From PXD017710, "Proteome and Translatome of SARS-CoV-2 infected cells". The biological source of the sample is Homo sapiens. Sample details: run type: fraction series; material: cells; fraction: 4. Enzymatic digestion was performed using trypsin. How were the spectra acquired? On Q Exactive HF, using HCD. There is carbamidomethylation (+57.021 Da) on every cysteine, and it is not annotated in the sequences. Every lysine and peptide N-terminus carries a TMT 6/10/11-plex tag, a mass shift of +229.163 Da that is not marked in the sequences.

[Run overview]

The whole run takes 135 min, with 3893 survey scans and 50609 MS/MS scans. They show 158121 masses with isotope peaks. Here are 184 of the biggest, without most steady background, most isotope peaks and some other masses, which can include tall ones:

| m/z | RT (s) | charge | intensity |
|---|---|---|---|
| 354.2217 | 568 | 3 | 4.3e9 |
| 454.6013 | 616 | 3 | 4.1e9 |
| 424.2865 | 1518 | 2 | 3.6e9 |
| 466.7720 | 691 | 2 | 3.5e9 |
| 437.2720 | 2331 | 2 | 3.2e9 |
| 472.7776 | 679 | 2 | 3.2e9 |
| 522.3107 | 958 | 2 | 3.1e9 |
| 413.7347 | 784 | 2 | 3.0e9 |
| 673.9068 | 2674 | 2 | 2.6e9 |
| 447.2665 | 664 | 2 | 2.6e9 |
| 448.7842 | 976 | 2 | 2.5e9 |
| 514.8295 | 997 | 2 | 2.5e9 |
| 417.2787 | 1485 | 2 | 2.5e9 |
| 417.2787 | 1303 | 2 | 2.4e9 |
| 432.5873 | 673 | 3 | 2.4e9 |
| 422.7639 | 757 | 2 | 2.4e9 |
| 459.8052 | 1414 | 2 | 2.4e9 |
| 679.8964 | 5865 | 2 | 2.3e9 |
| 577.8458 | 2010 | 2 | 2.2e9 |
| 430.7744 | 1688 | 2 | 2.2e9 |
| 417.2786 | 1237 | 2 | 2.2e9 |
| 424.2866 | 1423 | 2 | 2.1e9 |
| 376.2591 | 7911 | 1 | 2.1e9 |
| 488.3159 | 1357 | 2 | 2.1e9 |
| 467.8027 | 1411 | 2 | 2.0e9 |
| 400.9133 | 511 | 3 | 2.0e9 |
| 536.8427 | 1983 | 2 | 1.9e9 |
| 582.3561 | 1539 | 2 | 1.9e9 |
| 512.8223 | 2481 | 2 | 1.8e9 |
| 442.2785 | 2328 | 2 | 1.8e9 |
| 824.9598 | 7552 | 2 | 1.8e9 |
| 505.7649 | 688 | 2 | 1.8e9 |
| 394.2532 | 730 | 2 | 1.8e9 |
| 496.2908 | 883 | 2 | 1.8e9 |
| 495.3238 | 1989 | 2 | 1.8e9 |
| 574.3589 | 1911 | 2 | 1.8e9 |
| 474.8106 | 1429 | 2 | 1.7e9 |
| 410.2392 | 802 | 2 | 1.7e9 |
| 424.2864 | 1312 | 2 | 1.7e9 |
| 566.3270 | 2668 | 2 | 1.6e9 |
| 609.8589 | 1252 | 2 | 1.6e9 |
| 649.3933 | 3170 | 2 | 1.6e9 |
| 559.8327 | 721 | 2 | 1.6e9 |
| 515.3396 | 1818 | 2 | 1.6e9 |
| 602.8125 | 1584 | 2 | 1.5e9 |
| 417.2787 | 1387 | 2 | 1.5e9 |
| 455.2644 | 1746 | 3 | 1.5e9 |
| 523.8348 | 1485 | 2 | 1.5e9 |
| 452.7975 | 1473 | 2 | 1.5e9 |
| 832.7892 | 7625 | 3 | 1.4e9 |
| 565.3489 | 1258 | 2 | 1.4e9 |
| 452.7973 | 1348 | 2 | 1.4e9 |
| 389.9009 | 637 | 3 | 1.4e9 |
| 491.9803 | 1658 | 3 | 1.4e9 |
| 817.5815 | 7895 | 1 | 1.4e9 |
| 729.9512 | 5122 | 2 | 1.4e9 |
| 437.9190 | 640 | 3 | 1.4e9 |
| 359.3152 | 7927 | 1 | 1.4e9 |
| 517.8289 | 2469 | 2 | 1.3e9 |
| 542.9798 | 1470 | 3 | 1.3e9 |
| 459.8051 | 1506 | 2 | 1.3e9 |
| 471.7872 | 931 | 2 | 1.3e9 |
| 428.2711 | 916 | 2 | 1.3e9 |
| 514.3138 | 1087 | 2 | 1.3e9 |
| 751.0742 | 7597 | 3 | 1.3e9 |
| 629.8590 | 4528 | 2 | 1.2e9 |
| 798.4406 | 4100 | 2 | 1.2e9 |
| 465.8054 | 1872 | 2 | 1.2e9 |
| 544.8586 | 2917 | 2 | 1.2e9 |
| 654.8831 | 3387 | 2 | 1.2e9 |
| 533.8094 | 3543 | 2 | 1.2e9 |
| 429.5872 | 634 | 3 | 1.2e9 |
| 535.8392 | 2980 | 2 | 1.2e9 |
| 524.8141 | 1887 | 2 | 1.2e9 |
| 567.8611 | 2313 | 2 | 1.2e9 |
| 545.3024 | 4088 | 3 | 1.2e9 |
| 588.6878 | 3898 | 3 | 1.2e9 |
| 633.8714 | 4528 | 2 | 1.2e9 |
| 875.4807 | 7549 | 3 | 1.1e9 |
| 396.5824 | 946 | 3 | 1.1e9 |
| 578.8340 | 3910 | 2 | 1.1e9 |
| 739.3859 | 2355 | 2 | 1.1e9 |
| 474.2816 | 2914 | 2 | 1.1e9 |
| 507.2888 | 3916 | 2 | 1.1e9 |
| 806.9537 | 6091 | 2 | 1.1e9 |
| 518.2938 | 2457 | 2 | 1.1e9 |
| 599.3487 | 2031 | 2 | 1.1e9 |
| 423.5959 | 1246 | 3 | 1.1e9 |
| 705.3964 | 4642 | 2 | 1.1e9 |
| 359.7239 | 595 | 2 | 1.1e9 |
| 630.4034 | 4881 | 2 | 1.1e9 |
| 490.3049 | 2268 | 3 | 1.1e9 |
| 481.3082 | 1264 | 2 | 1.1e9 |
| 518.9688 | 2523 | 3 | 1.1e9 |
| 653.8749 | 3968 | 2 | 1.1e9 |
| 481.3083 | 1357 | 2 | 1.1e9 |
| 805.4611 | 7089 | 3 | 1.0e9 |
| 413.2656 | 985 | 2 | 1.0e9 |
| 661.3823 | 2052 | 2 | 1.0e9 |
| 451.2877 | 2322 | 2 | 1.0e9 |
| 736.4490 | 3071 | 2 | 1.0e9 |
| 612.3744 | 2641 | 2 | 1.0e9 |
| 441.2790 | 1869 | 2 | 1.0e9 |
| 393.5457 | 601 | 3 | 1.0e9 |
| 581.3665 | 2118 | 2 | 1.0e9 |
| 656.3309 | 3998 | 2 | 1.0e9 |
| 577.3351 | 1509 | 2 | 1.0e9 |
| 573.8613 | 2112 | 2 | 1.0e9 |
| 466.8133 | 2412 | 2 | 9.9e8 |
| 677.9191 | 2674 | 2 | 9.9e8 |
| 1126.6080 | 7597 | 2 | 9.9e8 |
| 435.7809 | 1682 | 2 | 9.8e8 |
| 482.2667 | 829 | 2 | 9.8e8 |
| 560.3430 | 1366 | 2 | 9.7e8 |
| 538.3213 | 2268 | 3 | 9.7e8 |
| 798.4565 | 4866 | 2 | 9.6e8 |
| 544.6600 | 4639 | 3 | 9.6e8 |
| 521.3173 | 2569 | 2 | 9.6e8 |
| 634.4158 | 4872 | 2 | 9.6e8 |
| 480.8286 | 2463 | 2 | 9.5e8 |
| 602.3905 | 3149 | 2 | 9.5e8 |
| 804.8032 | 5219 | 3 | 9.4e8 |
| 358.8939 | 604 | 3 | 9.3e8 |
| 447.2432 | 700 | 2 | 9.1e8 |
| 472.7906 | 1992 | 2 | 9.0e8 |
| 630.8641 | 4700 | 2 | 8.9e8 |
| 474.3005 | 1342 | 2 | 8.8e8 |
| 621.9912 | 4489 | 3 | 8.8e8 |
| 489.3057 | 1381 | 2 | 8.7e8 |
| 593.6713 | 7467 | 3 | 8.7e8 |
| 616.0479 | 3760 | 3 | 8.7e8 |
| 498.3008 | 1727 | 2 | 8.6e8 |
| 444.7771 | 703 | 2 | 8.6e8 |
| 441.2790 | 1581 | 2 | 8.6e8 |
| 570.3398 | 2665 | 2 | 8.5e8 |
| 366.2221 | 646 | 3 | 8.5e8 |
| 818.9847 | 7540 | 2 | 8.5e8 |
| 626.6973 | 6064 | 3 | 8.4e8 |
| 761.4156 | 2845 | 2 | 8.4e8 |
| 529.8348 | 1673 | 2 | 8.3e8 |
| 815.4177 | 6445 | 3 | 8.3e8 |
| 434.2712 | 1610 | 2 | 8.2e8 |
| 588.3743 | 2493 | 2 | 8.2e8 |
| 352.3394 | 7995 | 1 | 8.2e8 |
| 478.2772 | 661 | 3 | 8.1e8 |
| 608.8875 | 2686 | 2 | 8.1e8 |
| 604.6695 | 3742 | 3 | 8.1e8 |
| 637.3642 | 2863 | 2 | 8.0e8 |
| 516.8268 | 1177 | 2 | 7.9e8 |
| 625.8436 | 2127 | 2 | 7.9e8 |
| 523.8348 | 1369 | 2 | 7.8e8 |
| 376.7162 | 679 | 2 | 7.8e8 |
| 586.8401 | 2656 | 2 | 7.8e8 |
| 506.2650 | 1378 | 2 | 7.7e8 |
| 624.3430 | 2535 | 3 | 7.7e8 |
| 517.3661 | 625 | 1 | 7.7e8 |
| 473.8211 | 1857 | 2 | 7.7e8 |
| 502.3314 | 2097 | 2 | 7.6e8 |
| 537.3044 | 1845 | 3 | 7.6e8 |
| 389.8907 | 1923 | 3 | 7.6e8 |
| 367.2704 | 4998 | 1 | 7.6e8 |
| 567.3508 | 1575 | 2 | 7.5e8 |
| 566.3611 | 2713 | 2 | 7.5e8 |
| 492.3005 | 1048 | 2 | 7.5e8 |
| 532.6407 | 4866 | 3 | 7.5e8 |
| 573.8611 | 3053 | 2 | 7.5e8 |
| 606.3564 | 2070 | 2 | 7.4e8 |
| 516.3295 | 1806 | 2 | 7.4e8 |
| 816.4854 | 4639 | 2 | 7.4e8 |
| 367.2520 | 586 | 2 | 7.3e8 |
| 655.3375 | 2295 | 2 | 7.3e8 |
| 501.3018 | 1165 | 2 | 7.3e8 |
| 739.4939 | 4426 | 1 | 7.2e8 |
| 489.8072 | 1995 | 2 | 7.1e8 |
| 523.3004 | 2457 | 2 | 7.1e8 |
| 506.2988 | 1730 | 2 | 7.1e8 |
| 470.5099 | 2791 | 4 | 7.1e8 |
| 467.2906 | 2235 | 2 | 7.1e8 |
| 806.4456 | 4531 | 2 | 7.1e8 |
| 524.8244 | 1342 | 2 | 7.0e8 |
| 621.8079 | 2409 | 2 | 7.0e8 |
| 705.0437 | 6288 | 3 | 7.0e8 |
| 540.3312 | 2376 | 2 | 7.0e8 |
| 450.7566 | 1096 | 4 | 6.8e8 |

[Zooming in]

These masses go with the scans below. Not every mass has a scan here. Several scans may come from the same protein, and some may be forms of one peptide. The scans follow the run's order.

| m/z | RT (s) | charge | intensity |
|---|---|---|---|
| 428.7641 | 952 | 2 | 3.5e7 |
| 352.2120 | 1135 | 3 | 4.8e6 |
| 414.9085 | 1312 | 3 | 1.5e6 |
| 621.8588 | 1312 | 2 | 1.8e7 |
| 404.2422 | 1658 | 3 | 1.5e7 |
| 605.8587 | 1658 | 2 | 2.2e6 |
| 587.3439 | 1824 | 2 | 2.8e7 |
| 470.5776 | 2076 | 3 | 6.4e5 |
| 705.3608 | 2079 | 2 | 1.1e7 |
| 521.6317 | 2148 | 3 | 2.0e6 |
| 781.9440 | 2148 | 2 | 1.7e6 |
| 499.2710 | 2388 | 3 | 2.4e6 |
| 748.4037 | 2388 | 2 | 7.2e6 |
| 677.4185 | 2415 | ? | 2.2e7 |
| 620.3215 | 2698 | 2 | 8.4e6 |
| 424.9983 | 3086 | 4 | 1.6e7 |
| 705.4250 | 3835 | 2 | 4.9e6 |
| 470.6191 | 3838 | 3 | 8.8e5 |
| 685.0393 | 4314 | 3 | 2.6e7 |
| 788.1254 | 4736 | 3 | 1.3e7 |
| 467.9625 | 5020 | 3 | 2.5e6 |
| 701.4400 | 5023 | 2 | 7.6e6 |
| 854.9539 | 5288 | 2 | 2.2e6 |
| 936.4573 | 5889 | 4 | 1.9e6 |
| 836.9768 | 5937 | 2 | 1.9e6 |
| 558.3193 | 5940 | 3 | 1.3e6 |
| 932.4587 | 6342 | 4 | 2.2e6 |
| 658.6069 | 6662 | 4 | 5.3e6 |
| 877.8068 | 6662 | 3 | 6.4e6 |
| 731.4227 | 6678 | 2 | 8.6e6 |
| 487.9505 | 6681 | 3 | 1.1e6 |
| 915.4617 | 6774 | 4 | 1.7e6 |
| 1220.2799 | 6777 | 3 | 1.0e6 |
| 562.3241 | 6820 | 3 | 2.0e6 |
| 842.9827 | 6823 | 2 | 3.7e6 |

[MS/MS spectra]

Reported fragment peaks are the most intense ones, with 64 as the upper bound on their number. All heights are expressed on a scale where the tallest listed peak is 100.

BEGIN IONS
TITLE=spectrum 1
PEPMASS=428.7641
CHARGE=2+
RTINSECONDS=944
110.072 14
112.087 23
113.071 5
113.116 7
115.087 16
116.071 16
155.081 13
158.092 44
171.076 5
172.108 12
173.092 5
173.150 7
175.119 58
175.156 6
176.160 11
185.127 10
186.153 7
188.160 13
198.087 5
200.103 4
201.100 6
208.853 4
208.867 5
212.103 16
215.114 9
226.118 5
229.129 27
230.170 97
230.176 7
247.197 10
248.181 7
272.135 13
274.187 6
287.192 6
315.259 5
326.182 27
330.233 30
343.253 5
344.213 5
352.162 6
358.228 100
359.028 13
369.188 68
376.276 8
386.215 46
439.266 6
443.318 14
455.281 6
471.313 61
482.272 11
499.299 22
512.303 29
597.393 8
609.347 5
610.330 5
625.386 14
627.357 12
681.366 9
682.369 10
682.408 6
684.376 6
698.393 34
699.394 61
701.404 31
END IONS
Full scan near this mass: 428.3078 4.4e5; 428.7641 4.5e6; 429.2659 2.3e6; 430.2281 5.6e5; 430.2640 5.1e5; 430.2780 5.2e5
Peak annotations:
112.087,imm(R-17)
155.081,int(PG)
158.092,y1-17
175.119,y1
212.103,int(PGG)
215.114,y2-17
230.170,intact tag
272.135,y3-17
330.233,a2
358.228,b2
369.188,y4-17
386.215,y4
443.318,a3
471.313,b3
482.272,y5-17
499.299,y5
597.393,a5
625.386,b5
682.408,b6
Interpretation: AGLPGGR [speculative, 30%] / GAPIGGR [speculative, 30%] / something unlisted [tentative, 40%]

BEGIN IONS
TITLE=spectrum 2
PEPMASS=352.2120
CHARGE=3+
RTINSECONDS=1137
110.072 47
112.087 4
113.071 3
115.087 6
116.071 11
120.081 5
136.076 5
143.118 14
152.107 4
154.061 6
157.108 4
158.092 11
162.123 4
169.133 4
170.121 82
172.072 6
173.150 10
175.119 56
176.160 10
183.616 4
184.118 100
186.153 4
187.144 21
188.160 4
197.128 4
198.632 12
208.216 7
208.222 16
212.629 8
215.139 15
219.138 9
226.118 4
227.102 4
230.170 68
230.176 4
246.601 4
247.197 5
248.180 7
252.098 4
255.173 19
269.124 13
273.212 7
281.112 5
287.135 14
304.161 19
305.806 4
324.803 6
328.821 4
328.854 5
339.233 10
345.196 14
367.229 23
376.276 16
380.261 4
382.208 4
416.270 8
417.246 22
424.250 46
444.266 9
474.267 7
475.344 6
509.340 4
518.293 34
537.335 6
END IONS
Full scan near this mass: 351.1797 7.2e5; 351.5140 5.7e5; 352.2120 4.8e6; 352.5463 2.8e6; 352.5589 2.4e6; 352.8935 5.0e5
Peak annotations:
110.072,imm(H)
112.087,imm(R-17)
157.108,y1-18
158.092,y1-17
175.119,y1
184.118,b1^2
187.144,int(LT-28)
197.128,int(LT-18)
212.629,b2^2
215.139,int(LT)
230.170,intact tag
287.135,y2-17
304.161,y2
339.233,a1
367.229,b1
417.246,y3
424.250,b2
509.340,a3
518.293,y4
537.335,b3
Interpretation: HGLTLER [firm, 99%]
Protein: Enhancer of mRNA-decapping protein 3 (EDC3, Q96F86)

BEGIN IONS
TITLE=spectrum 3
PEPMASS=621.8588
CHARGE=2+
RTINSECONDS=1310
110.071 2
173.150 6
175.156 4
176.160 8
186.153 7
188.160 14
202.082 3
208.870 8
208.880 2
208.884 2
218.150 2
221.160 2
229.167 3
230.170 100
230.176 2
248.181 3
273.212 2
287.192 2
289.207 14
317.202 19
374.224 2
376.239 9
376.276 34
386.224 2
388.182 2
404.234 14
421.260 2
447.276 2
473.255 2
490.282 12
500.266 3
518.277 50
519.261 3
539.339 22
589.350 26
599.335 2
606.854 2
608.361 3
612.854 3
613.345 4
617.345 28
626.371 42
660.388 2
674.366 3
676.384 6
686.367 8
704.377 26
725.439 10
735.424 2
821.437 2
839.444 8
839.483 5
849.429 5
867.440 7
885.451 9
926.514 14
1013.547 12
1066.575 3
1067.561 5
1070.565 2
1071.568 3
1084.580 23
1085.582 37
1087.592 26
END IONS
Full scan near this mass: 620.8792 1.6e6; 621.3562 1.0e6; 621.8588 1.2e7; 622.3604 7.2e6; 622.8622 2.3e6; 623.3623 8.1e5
Peak annotations:
202.082,int(SN)
230.170,intact tag
289.207,a1
317.202,b1
376.239,a2
376.276,y1
386.224,b2-18
388.182,int(SNVS)
404.234,b2
490.282,a3
500.266,b3-18
518.277,b3
539.339,y2
589.350,a4
599.335,b4-18
608.361,y3-18
612.854,p-18^2
613.345,p-17^2
617.345,b4
626.371,y3
676.384,a5
686.367,b5-18
704.377,b5
725.439,y4
839.444,a6
839.483,y5
849.429,b6-18
867.440,b6
926.514,y6
Interpretation: SSNVSYK [firm, 99%]
Protein: Cation-independent mannose-6-phosphate receptor (IGF2R, P11717)

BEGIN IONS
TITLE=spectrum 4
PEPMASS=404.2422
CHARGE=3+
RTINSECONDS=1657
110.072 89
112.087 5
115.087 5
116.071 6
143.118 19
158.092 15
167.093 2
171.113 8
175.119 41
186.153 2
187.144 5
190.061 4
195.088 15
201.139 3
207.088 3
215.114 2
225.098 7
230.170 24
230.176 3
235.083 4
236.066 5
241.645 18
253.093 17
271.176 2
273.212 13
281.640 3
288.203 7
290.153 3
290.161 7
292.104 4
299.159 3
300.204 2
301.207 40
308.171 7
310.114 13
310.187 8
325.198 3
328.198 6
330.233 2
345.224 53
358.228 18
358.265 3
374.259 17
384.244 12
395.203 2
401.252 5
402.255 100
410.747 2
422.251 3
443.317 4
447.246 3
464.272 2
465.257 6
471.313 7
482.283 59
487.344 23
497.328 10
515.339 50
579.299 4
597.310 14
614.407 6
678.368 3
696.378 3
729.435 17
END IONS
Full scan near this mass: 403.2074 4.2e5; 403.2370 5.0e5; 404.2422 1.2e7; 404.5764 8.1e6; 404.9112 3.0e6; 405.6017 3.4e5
Peak annotations:
110.072,imm(H)
112.087,imm(R-17)
143.118,int(GI-28)
158.092,y1-17
167.093,int(HG-28)
171.113,int(GI)
175.119,y1
195.088,int(HG)
225.098,int(DH-28)
230.170,intact tag
241.645,y4^2
253.093,int(DH)
271.176,y2-17
273.212,a1
288.203,y2
290.153,y5-18^2
299.159,y5^2
301.207,b1
308.171,int(HGI)
310.114,int(DHG)
328.198,y3-17
345.224,y3
374.259,a2
384.244,b2-18
402.255,b2
447.246,y8-17^2
464.272,y4-18
465.257,y4-17
482.283,y4
487.344,a3
497.328,b3-18
515.339,b3
579.299,y5-18
597.310,y5
614.407,b4
678.368,y6-18
696.378,y6
729.435,b5
Interpretation: ATLVDHGIR [firm, 99%]
Protein: Acetyl-CoA carboxylase 1 (ACACA, Q13085)

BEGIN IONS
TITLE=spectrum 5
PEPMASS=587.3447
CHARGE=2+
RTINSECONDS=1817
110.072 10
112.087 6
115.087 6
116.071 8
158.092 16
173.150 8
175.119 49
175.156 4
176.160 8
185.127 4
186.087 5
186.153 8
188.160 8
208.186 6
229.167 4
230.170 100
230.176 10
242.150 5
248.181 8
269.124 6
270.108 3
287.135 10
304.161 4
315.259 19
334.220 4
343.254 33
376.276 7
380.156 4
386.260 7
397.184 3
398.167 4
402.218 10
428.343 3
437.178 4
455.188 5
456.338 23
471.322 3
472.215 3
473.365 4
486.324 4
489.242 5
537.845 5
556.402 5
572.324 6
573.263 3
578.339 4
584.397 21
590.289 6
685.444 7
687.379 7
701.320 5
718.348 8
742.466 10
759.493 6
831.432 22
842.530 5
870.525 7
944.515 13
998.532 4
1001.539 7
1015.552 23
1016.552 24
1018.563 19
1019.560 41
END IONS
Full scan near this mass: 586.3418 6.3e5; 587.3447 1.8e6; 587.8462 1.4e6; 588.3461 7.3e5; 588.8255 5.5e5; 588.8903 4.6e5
Peak annotations:
112.087,imm(R-17)
158.092,y1-17
175.119,y1
230.170,intact tag
287.135,y2-17
304.161,y2
315.259,a1
343.254,b1
428.343,a2
456.338,b2
472.215,y4-17
489.242,y4
556.402,a3
573.263,y5-17
578.339,p-18^2
584.397,b3
590.289,y5
685.444,b4
701.320,y6-17
718.348,y6
742.466,b5
831.432,y7
842.530,a6
870.525,b6
Interpretation: LLQTGQER [firm, 99%]
Protein: Large ribosomal subunit protein uL29m (MRPL47, Q9HD33)

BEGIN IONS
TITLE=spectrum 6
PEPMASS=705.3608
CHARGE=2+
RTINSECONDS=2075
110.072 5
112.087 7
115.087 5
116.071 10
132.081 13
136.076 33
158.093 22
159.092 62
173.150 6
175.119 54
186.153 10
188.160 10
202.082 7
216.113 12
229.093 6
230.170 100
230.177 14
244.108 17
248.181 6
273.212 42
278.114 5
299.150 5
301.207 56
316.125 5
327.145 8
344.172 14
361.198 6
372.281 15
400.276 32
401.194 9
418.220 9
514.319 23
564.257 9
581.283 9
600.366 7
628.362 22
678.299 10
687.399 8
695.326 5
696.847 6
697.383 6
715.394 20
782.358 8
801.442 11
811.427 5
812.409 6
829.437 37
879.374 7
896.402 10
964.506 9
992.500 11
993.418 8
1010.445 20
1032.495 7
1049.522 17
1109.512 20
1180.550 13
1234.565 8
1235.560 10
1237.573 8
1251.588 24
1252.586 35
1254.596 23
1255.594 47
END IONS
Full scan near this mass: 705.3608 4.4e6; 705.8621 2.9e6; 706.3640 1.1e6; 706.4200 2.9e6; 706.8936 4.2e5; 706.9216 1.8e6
Peak annotations:
112.087,imm(R-17)
136.076,imm(Y)
158.093,y1-17
159.092,imm(W)
175.119,y1
202.082,int(NS)
216.113,int(GW-28)
229.093,int(NN)
230.170,intact tag
244.108,int(GW)
273.212,a1
278.114,int(NY)
301.207,b1
316.125,int(NNS)
344.172,y2-17
361.198,y2
372.281,a2
400.276,b2
401.194,y3-17
418.220,y3
514.319,b3
564.257,y4-17
581.283,y4
600.366,a4
628.362,b4
678.299,y5-17
687.399,a5
695.326,y5
696.847,p-17^2
697.383,b5-18
715.394,b5
782.358,y6
801.442,a6
811.427,b6-18
812.409,b6-17
829.437,b6
879.374,y7-17
896.402,y7
964.506,a7
992.500,b7
993.418,y8-17
1010.445,y8
1032.495,b8-17
1049.522,b8
1109.512,y9
Interpretation: AVNNSNYGWR [firm, 99%]
Protein: THO complex subunit 1 (THOC1, Q96FV9)

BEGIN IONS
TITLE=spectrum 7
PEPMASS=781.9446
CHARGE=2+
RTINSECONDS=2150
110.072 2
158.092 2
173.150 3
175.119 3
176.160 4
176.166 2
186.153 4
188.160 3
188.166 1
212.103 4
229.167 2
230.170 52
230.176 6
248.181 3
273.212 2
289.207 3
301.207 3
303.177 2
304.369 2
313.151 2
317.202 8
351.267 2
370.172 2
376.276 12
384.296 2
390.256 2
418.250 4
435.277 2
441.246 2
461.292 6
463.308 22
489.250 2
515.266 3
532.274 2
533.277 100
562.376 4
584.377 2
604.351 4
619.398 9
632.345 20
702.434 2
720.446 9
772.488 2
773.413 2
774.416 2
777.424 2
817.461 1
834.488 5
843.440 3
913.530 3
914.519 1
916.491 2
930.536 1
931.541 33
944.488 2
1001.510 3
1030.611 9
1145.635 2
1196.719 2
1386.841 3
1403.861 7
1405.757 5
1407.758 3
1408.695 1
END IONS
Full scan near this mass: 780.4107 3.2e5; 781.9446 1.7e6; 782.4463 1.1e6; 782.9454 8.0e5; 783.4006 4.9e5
Peak annotations:
212.103,int(PN)
230.170,intact tag
289.207,a1
313.151,int(PNT)
317.202,b1
370.172,int(PNTG)
376.276,y1
390.256,a2
418.250,b2
463.308,y2
515.266,b3-18
533.277,b3
562.376,y3
604.351,a4
619.398,y4
632.345,b4
702.434,y5-18
720.446,y5
817.461,y6-17
834.488,y6
843.440,b6
913.530,y7-18
914.519,y7-17
916.491,a7
931.541,y7
944.488,b7
1001.510,b8
1030.611,y8
1145.635,y9
Interpretation: STDVPNTGVSK [firm, 99%]
Protein: Plakophilin-4 (PKP4, Q99569)

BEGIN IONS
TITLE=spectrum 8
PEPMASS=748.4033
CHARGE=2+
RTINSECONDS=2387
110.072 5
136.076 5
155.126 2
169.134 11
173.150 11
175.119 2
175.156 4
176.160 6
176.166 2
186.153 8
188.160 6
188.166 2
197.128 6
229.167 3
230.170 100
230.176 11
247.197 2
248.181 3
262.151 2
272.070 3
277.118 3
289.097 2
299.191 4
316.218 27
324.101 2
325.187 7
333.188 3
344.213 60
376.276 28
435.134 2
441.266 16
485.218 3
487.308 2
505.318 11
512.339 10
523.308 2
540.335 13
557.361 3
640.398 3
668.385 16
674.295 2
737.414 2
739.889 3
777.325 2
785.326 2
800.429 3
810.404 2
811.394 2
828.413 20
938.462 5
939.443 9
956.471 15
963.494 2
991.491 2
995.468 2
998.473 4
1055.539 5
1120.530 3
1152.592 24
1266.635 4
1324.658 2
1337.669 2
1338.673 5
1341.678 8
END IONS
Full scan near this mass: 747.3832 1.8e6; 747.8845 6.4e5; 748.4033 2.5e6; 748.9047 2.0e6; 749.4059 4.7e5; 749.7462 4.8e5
Peak annotations:
136.076,imm(Y)
169.134,int(PV-28)
197.128,int(PV)
230.170,intact tag
289.097,int(QC)
316.218,a1
324.101,int(CY)
325.187,int(PVQ)
344.213,b1
376.276,y1
441.266,b2
485.218,int(PVQC)
487.308,y2-18
505.318,y2
512.339,a3
523.308,b3-17
540.335,b3
739.889,p-17^2
777.325,int(PVQCYE)
810.404,y4-18
811.394,b5-17
938.462,y5-18
939.443,y5-17
956.471,y5
963.494,a6
991.491,b6
1055.539,y6
1120.530,b7
1152.592,y7
Interpretation: NPVQCYEK [firm, 99%]
Protein: THO complex subunit 1 (THOC1, Q96FV9)

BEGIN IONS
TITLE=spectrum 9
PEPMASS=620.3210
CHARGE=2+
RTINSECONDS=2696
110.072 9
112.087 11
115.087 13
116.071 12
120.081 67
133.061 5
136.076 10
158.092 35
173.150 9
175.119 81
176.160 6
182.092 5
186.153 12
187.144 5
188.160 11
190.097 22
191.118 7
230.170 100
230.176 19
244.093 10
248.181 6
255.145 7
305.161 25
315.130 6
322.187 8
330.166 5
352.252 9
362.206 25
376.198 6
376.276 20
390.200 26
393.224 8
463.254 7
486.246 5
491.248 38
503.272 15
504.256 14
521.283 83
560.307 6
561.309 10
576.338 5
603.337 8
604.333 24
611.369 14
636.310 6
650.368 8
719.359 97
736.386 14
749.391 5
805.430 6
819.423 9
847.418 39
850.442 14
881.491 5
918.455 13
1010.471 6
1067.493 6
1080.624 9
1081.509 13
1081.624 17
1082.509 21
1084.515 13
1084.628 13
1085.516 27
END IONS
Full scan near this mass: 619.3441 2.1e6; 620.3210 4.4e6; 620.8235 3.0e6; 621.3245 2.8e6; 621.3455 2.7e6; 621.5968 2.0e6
Peak annotations:
112.087,imm(R-17)
120.081,imm(F)
158.092,y1-17
175.119,y1
230.170,intact tag
244.093,int(DQ)
305.161,y2-17
315.130,int(DQA)
322.187,y2
330.166,int(TLD)
362.206,a1
376.198,y3-17
390.200,b1
393.224,y3
463.254,a2
491.248,b2
503.272,y4-18
504.256,y4-17
521.283,y4
576.338,a3
604.333,b3
636.310,y5
719.359,b4
749.391,y6
819.423,a5
847.418,b5
850.442,y7
918.455,b6
Interpretation: CTLDQAFR [firm, 99%]
Protein: THO complex subunit 1 (THOC1, Q96FV9)

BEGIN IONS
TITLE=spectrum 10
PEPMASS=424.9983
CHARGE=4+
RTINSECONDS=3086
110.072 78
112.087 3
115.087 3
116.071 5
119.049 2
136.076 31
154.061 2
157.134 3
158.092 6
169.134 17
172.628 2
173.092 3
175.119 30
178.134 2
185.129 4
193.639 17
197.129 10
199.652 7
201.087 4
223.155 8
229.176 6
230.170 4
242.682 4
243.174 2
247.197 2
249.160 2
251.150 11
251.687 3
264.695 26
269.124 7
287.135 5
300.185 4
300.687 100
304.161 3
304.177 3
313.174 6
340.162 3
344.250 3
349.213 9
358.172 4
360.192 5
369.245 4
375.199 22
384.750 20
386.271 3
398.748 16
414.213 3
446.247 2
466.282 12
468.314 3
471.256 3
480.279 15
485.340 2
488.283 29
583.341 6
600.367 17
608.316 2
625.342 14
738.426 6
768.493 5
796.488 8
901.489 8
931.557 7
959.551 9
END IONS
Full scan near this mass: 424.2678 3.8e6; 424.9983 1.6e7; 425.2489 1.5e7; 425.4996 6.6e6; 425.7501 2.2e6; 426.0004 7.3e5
Peak annotations:
110.072,imm(H)
112.087,imm(R-17)
136.076,imm(Y)
157.134,int(LA-28)
158.092,y1-17
169.134,int(PV-28)
173.092,int(AE-28)
175.119,y1
185.129,int(LA)
193.639,b1^2
197.129,int(PV)
201.087,int(AE)
223.155,int(IH-28)
230.170,intact tag
243.174,b2^2
251.150,int(IH)
287.135,y2-17
300.687,b3^2
304.161,y2
313.174,y5^2
349.213,b4^2
358.172,y3-17
360.192,int(PVY)
375.199,y3
386.271,b1
398.748,b5^2
414.213,int(YIH)
468.314,b2-17
471.256,y4-17
480.279,b6^2
485.340,b2
488.283,y4
583.341,b3-17
600.367,b3
608.316,y5-17
625.342,y5
738.426,y6
768.493,a5
796.488,b5
901.489,y7
931.557,a6
959.551,b6
Interpretation: RVDPVYIHLAER [firm, 99%]
Protein: Acetyl-CoA carboxylase 1 (ACACA, Q13085)

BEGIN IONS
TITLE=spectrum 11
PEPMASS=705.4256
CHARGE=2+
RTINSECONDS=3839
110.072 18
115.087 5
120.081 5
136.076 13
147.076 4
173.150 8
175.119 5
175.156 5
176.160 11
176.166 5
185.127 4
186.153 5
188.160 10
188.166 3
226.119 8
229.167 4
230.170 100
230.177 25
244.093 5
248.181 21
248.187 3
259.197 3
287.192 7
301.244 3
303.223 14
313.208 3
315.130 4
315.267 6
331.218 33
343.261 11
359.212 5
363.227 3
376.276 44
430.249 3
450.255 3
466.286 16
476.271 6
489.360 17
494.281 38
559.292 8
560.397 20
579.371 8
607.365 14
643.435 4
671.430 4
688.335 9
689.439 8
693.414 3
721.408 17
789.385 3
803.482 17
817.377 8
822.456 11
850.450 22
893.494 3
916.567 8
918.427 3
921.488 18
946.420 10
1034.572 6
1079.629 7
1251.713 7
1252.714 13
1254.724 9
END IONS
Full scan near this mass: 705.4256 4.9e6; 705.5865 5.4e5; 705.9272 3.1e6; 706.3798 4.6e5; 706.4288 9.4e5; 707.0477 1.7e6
Peak annotations:
136.076,imm(Y)
185.127,int(AL)
230.170,intact tag
244.093,int(NE)
303.223,a1
315.130,int(NEA)
331.218,b1
376.276,y1
466.286,a2
476.271,b2-18
489.360,y2
494.281,b2
560.397,y3
579.371,a3
607.365,b3
671.430,y4-18
689.439,y4
693.414,a4
721.408,b4
803.482,y5
822.456,a5
850.450,b5
893.494,a6
916.567,y6
921.488,b6
1034.572,b7
1079.629,y7
Interpretation: TYINEALK [firm, 99%]
Protein: Lactase/phlorizin hydrolase (LCT, P09848)

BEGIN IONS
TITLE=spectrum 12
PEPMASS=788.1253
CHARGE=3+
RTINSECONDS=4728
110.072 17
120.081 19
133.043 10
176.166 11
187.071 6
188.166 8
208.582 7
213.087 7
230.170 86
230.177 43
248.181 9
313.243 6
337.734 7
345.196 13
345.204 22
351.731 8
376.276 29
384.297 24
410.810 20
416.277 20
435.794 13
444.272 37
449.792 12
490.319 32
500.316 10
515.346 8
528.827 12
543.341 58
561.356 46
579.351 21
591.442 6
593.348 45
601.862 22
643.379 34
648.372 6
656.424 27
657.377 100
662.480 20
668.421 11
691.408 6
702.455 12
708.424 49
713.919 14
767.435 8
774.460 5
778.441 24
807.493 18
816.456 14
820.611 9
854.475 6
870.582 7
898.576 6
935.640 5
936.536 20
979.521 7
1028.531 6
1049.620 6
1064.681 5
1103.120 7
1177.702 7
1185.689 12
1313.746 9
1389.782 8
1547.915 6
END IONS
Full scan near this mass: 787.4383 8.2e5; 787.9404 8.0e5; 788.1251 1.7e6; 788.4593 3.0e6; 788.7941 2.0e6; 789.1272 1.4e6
Peak annotations:
120.081,imm(F)
187.071,int(GE)
230.170,intact tag
345.196,b1
351.731,b2^2
376.276,y1
449.792,b4^2
490.319,y2
500.316,b5^2
528.827,b6^2
561.356,y3
593.348,b7^2
648.372,b8-18^2
657.377,b8^2
702.455,b2
708.424,y4
713.919,b9^2
778.441,b10^2
807.493,y5
870.582,a4
898.576,b4
936.536,y6
1049.620,y7
1185.689,b7
1313.746,b8
Interpretation: DKPVTGEQIEVFANK [firm, 99%]
Protein: THO complex subunit 1 (THOC1, Q96FV9)

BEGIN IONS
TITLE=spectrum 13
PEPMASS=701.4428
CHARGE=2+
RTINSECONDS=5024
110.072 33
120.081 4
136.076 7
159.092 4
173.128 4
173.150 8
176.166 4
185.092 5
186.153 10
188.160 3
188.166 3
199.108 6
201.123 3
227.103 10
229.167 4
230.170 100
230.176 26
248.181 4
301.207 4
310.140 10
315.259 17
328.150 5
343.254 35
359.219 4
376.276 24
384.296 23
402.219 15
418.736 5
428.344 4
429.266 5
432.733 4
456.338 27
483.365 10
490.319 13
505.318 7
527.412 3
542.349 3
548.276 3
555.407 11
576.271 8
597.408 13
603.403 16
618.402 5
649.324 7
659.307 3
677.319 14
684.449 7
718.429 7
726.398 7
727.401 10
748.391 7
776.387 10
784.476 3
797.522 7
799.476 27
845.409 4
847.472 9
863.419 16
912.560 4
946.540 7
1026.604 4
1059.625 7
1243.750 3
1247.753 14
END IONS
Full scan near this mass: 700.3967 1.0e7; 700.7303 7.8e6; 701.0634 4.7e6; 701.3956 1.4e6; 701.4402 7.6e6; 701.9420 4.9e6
Peak annotations:
230.170,intact tag
315.259,a1
343.254,b1
376.276,y1
428.344,a2
456.338,b2
490.319,y2
527.412,a3
555.407,b3
603.403,y3
684.449,b4
718.429,y4
799.476,b5
847.472,y5
912.560,b6
946.540,y6
1026.604,b7
1059.625,y7
Interpretation: LLVEDINK [firm, 99%]
Protein: Zinc transporter ZIP10 (SLC39A10, Q9ULF5)

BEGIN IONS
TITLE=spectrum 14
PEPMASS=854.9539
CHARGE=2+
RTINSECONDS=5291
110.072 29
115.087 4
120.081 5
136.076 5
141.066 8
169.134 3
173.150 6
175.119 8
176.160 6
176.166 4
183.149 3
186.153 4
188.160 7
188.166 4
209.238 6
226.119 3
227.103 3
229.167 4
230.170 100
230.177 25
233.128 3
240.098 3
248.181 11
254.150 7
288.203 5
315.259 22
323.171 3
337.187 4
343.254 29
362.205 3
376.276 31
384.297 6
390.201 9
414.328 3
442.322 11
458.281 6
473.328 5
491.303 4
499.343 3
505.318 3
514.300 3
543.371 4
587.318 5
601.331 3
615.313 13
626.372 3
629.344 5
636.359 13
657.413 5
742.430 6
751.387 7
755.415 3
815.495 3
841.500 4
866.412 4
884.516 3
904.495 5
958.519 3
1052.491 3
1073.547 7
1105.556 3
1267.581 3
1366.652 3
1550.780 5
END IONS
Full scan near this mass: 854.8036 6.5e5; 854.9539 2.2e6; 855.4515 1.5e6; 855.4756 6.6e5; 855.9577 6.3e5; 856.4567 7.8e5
Peak annotations:
230.170,intact tag
376.276,y1
499.343,b3
505.318,y2
636.359,y3
657.413,b5
751.387,y4
866.412,y5
958.519,b7
1052.491,y6
1073.547,b8
Interpretation: GLVTGWDDMEK [tentative, 60%] / LGVTGWDDMEK [tentative, 40%]
Protein: Actin-related protein T1 (ACTRT1, Q8TDG2), if the peptide is right

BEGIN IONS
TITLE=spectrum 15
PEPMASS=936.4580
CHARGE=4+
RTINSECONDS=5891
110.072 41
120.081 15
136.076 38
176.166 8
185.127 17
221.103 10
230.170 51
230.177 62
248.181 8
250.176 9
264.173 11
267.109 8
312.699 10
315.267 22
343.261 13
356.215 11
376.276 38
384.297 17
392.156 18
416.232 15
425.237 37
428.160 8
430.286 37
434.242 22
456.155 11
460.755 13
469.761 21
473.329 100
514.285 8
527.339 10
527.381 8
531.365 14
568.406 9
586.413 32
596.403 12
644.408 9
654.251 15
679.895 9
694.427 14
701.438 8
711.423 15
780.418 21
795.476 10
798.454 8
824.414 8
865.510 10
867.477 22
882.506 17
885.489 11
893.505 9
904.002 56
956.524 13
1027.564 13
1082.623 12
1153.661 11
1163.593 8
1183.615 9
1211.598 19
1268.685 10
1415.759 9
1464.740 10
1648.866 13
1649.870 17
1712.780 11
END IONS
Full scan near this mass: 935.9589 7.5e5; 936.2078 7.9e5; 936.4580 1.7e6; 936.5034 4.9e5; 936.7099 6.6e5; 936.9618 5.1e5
Peak annotations:
120.081,imm(F)
136.076,imm(Y)
230.170,intact tag
376.276,y1
430.286,b2
473.329,y2
527.339,b3
568.406,y3-18
586.413,y3
701.438,y4
711.423,b5
798.454,b6
867.477,b7-18
885.489,b7
956.524,b8
1027.564,b9
1183.615,b11-18
Interpretation: LSPPSSSAASSYSFSDLNSTRGDADM[+15.9949]YDLPK selected as M+2 [good, 90%]
Protein: Emerin (EMD, P50402)

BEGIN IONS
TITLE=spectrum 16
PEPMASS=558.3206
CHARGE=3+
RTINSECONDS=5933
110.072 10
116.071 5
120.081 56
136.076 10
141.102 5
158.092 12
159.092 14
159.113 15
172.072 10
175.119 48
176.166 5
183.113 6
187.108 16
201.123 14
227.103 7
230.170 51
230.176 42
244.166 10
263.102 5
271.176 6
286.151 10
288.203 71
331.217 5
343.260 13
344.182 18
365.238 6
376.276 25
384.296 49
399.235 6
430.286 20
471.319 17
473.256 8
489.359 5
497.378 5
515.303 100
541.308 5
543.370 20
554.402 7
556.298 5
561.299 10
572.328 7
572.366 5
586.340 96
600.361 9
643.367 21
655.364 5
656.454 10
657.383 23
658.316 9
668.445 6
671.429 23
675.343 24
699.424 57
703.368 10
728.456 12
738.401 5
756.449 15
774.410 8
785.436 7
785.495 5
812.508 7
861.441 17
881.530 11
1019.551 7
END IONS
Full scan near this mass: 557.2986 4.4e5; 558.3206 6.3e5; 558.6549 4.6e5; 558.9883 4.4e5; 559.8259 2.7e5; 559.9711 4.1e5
Peak annotations:
158.092,y1-17
159.113,int(SV-28)
172.072,int(NG)
175.119,y1
183.113,int(LS-18)
187.108,int(SV)
201.123,int(LS)
230.170,intact tag
271.176,y2-17
288.203,y2
515.303,b3
561.299,y5
586.340,b4
658.316,y6-17
671.429,a5
675.343,y6
699.424,b5
774.410,y7
812.508,b6
861.441,y8
881.530,b7-18
Interpretation: LGDAILSVNGTDLR [firm, 99%]
Protein: Beta-2-syntrophin (SNTB2, Q13425)

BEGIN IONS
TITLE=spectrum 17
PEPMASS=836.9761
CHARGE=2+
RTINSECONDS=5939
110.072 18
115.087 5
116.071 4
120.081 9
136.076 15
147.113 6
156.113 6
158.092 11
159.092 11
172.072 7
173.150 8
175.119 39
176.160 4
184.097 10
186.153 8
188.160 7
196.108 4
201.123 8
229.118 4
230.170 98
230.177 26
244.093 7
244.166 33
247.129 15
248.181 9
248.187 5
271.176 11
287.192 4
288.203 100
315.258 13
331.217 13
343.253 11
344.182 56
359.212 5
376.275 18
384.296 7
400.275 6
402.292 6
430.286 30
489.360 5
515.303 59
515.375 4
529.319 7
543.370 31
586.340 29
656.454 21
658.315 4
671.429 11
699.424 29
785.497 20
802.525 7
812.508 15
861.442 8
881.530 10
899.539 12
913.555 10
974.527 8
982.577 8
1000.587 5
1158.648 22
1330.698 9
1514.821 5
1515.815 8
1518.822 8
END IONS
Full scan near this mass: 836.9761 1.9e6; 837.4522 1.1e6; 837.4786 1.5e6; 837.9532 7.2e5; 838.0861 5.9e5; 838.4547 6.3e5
The same neutral mass as scan 16, at another charge and at about the same time. Shared peaks include scan 16's b3, b4, b5, b6, y1, y2 and y8.
Peak annotations:
158.092,y1-17
175.119,y1
230.170,intact tag
244.093,int(GDA)
271.176,y2-17
288.203,y2
315.258,a1
343.253,b1
400.275,b2
515.303,b3
586.340,b4
658.315,y6-17
671.429,a5
699.424,b5
812.508,b6
861.442,y8
881.530,b7-18
899.539,b7
974.527,y9
1158.648,y11
1330.698,y13
Interpretation: LGDAILSVNGTDLR [firm, 99%]
Protein: Beta-2-syntrophin (SNTB2, Q13425)

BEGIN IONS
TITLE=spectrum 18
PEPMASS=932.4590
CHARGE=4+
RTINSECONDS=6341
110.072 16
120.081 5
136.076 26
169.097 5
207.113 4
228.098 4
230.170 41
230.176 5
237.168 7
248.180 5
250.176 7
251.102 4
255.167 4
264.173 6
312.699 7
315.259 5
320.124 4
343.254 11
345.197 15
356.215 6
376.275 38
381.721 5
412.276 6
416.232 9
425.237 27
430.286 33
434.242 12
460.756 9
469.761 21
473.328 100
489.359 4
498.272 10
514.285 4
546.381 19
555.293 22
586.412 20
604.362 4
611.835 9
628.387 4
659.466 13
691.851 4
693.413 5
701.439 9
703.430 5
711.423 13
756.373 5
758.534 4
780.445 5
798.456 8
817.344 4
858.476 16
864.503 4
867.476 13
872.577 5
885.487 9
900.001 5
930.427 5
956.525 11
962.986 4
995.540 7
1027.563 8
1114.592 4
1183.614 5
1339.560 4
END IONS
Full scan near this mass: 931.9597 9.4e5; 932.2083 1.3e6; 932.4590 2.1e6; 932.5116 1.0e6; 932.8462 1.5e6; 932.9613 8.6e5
Peak annotations:
120.081,imm(F)
136.076,imm(Y)
230.170,intact tag
237.168,y2^2
251.102,int(SY)
315.259,a1
343.254,b1
376.275,y1
412.276,b2-18
430.286,b2
473.328,y2
498.272,y6^2
586.412,y3
693.413,b5-18
701.439,y4
711.423,b5
780.445,b6-18
798.456,b6
864.503,y5
867.476,b7-18
885.487,b7
956.525,b8
962.986,y15^2
995.540,y6
1027.563,b9
1114.592,b10
1183.614,b11-18
Interpretation: LSPPSSSAASSYSFSDLNSTRGDADMYDLPK selected as M+2 [firm, 99%]
Protein: Emerin (EMD, P50402)

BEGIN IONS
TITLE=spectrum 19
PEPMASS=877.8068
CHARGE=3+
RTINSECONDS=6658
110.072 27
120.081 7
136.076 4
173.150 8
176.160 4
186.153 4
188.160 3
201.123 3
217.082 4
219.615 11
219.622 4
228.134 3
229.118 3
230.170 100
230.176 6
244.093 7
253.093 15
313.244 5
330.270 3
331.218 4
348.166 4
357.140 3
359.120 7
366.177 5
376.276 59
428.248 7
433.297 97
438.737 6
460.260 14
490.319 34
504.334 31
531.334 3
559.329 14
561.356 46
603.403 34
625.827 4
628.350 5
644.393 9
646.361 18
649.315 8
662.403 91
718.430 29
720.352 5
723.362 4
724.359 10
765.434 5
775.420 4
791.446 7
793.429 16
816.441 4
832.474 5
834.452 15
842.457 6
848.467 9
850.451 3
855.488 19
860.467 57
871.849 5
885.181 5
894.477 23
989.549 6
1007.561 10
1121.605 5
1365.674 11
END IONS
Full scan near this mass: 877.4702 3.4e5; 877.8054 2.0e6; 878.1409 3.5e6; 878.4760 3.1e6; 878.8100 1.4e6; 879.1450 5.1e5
Peak annotations:
110.072,imm(H)
120.081,imm(F)
201.123,int(EV-28)
228.134,int(LN)
229.118,int(EV)
230.170,intact tag
244.093,int(NE)
253.093,int(HD)
331.218,b1
359.120,int(NED)
366.177,int(IHD)
376.276,y1
428.248,y6^2
433.297,y2
460.260,b2
490.319,y3
531.334,a3
559.329,b3
603.403,y4
628.350,b4-18
646.361,b4
718.430,y5
765.434,a5
775.420,b5-18
793.429,b5
855.488,y6
860.467,y14-18^2
894.477,b6
989.549,b7-18
1007.561,b7
1121.605,b8
1365.674,b10
Interpretation: TEVSFTLNEDLANIHDIGGK [firm, 99%]
Protein: General transcription factor IIF subunit 2 (GTF2F2, P13984)

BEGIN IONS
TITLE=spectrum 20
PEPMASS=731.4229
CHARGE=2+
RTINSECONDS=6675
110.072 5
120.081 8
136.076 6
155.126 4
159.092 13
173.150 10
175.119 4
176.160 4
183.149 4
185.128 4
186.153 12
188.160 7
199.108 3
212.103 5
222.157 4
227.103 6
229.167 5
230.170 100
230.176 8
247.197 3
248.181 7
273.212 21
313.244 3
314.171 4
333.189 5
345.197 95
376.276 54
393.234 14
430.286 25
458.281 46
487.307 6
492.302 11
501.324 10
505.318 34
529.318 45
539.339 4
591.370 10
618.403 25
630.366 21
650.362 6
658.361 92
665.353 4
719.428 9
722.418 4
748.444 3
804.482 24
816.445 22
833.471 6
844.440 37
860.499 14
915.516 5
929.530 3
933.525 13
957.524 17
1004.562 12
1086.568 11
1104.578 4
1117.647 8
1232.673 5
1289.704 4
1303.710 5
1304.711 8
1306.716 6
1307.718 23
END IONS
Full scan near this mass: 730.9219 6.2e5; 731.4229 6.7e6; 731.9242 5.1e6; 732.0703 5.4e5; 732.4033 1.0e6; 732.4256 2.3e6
Peak annotations:
159.092,imm(W)
185.128,int(LA)
230.170,intact tag
314.171,int(LAE)
345.197,b1
376.276,y1
430.286,a2
458.281,b2
487.307,y2-18
501.324,a3
505.318,y2
529.318,b3
618.403,y3
630.366,a4
658.361,b4
722.418,p-18^2
804.482,y4
816.445,a5
844.440,b5
915.516,y5-18
929.530,a6
933.525,y5
957.524,b6
1004.562,y6
1086.568,b7
1117.647,y7
Interpretation: DLAEWLEK [firm, 99%]
Protein: Acetyl-CoA carboxylase 1 (ACACA, Q13085)

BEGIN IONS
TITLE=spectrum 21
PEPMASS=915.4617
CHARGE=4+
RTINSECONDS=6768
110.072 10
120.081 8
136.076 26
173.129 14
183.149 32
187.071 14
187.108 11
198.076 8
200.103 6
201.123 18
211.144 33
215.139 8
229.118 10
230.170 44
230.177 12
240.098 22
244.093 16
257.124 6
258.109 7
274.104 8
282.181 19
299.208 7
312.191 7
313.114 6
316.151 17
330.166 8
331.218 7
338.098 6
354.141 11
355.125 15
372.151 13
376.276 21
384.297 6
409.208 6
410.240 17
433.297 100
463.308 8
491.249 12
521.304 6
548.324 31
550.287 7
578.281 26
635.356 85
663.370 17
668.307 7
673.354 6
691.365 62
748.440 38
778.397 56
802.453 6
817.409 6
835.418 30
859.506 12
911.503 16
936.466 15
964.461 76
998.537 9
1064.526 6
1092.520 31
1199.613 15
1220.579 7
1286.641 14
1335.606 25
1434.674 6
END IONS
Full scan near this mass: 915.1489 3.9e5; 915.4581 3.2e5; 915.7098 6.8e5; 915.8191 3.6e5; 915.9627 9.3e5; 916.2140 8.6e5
Peak annotations:
136.076,imm(Y)
173.129,int(SL-28)
183.149,int(PL-28)
187.071,int(GE)
187.108,int(VS)
200.103,int(AQ)
201.123,int(SL)
211.144,int(PL)
215.139,int(LT)
229.118,int(ID)
230.170,intact tag
240.098,int(EQ-18)
244.093,int(QD)
257.124,int(QQ)
258.109,int(EQ)
274.104,int(SGE)
282.181,int(PLA)
312.191,int(LTP)
316.151,int(SID)
330.166,int(DLT)
331.218,b1
372.151,int(QQD)
376.276,y1
410.240,int(PLAQ)
433.297,y2
491.249,b2
548.324,y3
550.287,a3
578.281,b3
635.356,y4
663.370,a4
673.354,b4-18
691.365,b4
748.440,y5
778.397,b5
817.409,b6-18
835.418,b6
911.503,y6
936.466,a7
964.461,b7
998.537,y7
1064.526,a8
1092.520,b8
1199.613,y10
1220.579,b9
1286.641,y11
1335.606,b10
1434.674,b11
Interpretation: TCSLSGEQQDVSIDLTPLAQSGGSSYISDGK [firm, 99%]
Protein: Cation-independent mannose-6-phosphate receptor (IGF2R, P11717)

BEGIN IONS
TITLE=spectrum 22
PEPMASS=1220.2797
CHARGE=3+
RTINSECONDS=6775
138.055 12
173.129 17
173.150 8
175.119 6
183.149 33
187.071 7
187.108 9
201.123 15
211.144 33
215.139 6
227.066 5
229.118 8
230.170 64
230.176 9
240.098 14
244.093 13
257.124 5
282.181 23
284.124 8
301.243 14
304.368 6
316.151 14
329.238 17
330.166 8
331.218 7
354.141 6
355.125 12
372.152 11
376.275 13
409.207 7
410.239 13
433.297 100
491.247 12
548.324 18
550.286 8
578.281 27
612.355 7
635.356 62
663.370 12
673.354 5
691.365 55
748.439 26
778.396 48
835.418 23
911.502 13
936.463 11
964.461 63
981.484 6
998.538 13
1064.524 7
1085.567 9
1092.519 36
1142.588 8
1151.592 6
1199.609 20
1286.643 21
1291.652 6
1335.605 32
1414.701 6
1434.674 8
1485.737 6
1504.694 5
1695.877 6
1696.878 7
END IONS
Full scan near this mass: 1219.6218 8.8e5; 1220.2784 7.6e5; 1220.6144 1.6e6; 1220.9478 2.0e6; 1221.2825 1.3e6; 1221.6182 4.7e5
The same neutral mass as scan 21, at another charge and at about the same time. Shared peaks include scan 21's y2, y3, y4, y5, y6, y7, y10 and y11.
Peak annotations:
173.129,int(SL-28)
183.149,int(PL-28)
187.071,int(GE)
187.108,int(VS)
201.123,int(SL)
211.144,int(PL)
215.139,int(LT)
229.118,int(ID)
230.170,intact tag
244.093,int(QD)
257.124,int(QQ)
282.181,int(PLA)
316.151,int(SID)
330.166,int(DLT)
331.218,b1
372.152,int(QQD)
376.275,y1
410.239,int(PLAQ)
433.297,y2
491.247,b2
548.324,y3
550.286,a3
578.281,b3
635.356,y4
663.370,a4
673.354,b4-18
691.365,b4
748.439,y5
778.396,b5
835.418,b6
911.502,y6
936.463,a7
964.461,b7
998.538,y7
1064.524,a8
1085.567,y8
1092.519,b8
1142.588,y9
1199.609,y10
1286.643,y11
1335.605,b10
1414.701,y12
1434.674,b11
1485.737,y13
1695.877,y15
1696.878,y15 iso1
Interpretation: TCSLSGEQQDVSIDLTPLAQSGGSSYISDGK [firm, 99%]
Protein: Cation-independent mannose-6-phosphate receptor (IGF2R, P11717)

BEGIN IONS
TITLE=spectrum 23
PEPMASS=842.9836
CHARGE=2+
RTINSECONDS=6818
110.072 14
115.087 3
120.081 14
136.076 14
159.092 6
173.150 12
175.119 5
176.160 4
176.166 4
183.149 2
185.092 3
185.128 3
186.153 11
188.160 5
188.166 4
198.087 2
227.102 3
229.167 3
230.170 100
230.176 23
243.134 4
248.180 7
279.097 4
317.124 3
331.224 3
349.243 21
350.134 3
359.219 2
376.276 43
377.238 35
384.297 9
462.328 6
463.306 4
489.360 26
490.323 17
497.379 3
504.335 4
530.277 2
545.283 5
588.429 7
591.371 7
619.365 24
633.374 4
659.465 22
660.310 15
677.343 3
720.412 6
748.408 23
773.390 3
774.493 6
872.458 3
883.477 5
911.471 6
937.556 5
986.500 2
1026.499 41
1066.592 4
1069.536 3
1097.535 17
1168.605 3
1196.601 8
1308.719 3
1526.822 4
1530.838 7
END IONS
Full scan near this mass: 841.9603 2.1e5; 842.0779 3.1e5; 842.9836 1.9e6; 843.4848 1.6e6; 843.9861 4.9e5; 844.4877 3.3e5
Peak annotations:
120.081,imm(F)
136.076,imm(Y)
230.170,intact tag
243.134,int(LE)
279.097,int(YD)
349.243,a1
350.134,int(YDA)
376.276,y1
377.238,b1
462.328,a2
489.360,y2
490.323,b2
588.429,y3
591.371,a3
619.365,b3
659.465,y4
720.412,a4
748.408,b4
774.493,y5
883.477,a5
911.471,b5
937.556,y6
1026.499,b6
1066.592,y7
1069.536,a7
1097.535,b7
1168.605,a8
1196.601,b8
1308.719,y9
Interpretation: FLEEYDAVLK [firm, 99%]
Protein: Zinc transporter ZIP10 (SLC39A10, Q9ULF5)

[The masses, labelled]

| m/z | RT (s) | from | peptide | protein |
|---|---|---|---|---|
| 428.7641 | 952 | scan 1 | AGLPGGR (only a guess) | - |
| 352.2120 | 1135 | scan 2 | HGLTLER | EDC3 |
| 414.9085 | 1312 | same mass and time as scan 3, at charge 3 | SSNVSYK | IGF2R |
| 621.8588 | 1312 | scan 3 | SSNVSYK | IGF2R |
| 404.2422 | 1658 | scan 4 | ATLVDHGIR | ACACA |
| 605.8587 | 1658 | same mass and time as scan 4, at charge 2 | ATLVDHGIR | ACACA |
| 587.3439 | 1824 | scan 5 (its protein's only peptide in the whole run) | LLQTGQER | MRPL47 (rests on one peptide) |
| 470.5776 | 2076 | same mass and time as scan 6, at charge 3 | AVNNSNYGWR | THOC1 |
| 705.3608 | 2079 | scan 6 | AVNNSNYGWR | THOC1 |
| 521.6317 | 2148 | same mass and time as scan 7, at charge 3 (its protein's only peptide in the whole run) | STDVPNTGVSK | PKP4 (rests on one peptide) |
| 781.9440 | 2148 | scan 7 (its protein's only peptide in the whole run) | STDVPNTGVSK | PKP4 (rests on one peptide) |
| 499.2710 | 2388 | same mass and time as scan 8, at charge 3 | NPVQCYEK | THOC1 |
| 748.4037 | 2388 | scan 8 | NPVQCYEK | THOC1 |
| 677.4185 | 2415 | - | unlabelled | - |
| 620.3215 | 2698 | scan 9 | CTLDQAFR | THOC1 |
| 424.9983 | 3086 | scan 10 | RVDPVYIHLAER | ACACA |
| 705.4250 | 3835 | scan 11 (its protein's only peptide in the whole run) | TYINEALK | LCT (rests on one peptide) |
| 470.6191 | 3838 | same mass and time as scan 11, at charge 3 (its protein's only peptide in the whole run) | TYINEALK | LCT (rests on one peptide) |
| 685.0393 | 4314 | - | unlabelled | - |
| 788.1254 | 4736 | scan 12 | DKPVTGEQIEVFANK | THOC1 |
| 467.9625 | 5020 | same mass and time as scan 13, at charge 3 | LLVEDINK | SLC39A10 |
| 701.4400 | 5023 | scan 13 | LLVEDINK | SLC39A10 |
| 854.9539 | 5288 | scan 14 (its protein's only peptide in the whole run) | GLVTGWDDMEK (uncertain) | ACTRT1, if the peptide is right (rests on one peptide) |
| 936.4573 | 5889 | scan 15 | LSPPSSSAASSYSFSDLNSTRGDADM[+15.9949]YDLPK selected as M+2 | EMD |
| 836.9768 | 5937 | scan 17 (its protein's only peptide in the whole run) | LGDAILSVNGTDLR | SNTB2 (rests on one peptide) |
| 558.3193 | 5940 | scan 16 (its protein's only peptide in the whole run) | LGDAILSVNGTDLR | SNTB2 (rests on one peptide) |
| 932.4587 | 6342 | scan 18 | LSPPSSSAASSYSFSDLNSTRGDADMYDLPK selected as M+2 | EMD |
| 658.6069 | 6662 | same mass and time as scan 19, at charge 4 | TEVSFTLNEDLANIHDIGGK | GTF2F2 |
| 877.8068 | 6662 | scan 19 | TEVSFTLNEDLANIHDIGGK | GTF2F2 |
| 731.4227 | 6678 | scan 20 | DLAEWLEK | ACACA |
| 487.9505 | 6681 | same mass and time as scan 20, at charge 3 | DLAEWLEK | ACACA |
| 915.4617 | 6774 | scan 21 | TCSLSGEQQDVSIDLTPLAQSGGSSYISDGK | IGF2R |
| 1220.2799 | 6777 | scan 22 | TCSLSGEQQDVSIDLTPLAQSGGSSYISDGK | IGF2R |
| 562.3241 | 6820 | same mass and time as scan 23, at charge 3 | FLEEYDAVLK | SLC39A10 |
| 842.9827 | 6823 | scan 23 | FLEEYDAVLK | SLC39A10 |

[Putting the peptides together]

- Scans 3, 21 and 22: 2 peptides of Cation-independent mannose-6-phosphate receptor (IGF2R, P11717). These scans cover residues 327-357 and 2346-2352 of its 2491 residues.
- Scans 4, 10 and 20: 3 peptides of Acetyl-CoA carboxylase 1 (ACACA, Q13085). These scans cover residues 1317-1325, 2139-2150 and 2269-2276 of its 2346 residues.
- Scans 6, 8, 9 and 12: 4 peptides of THO complex subunit 1 (THOC1, Q96FV9). These scans cover residues 49-56, 247-254, 486-495 and 566-580 of its 657 residues.
- Scans 13 and 23: 2 peptides of Zinc transporter ZIP10 (SLC39A10, Q9ULF5). These scans cover residues 383-390 and 488-497 of its 831 residues.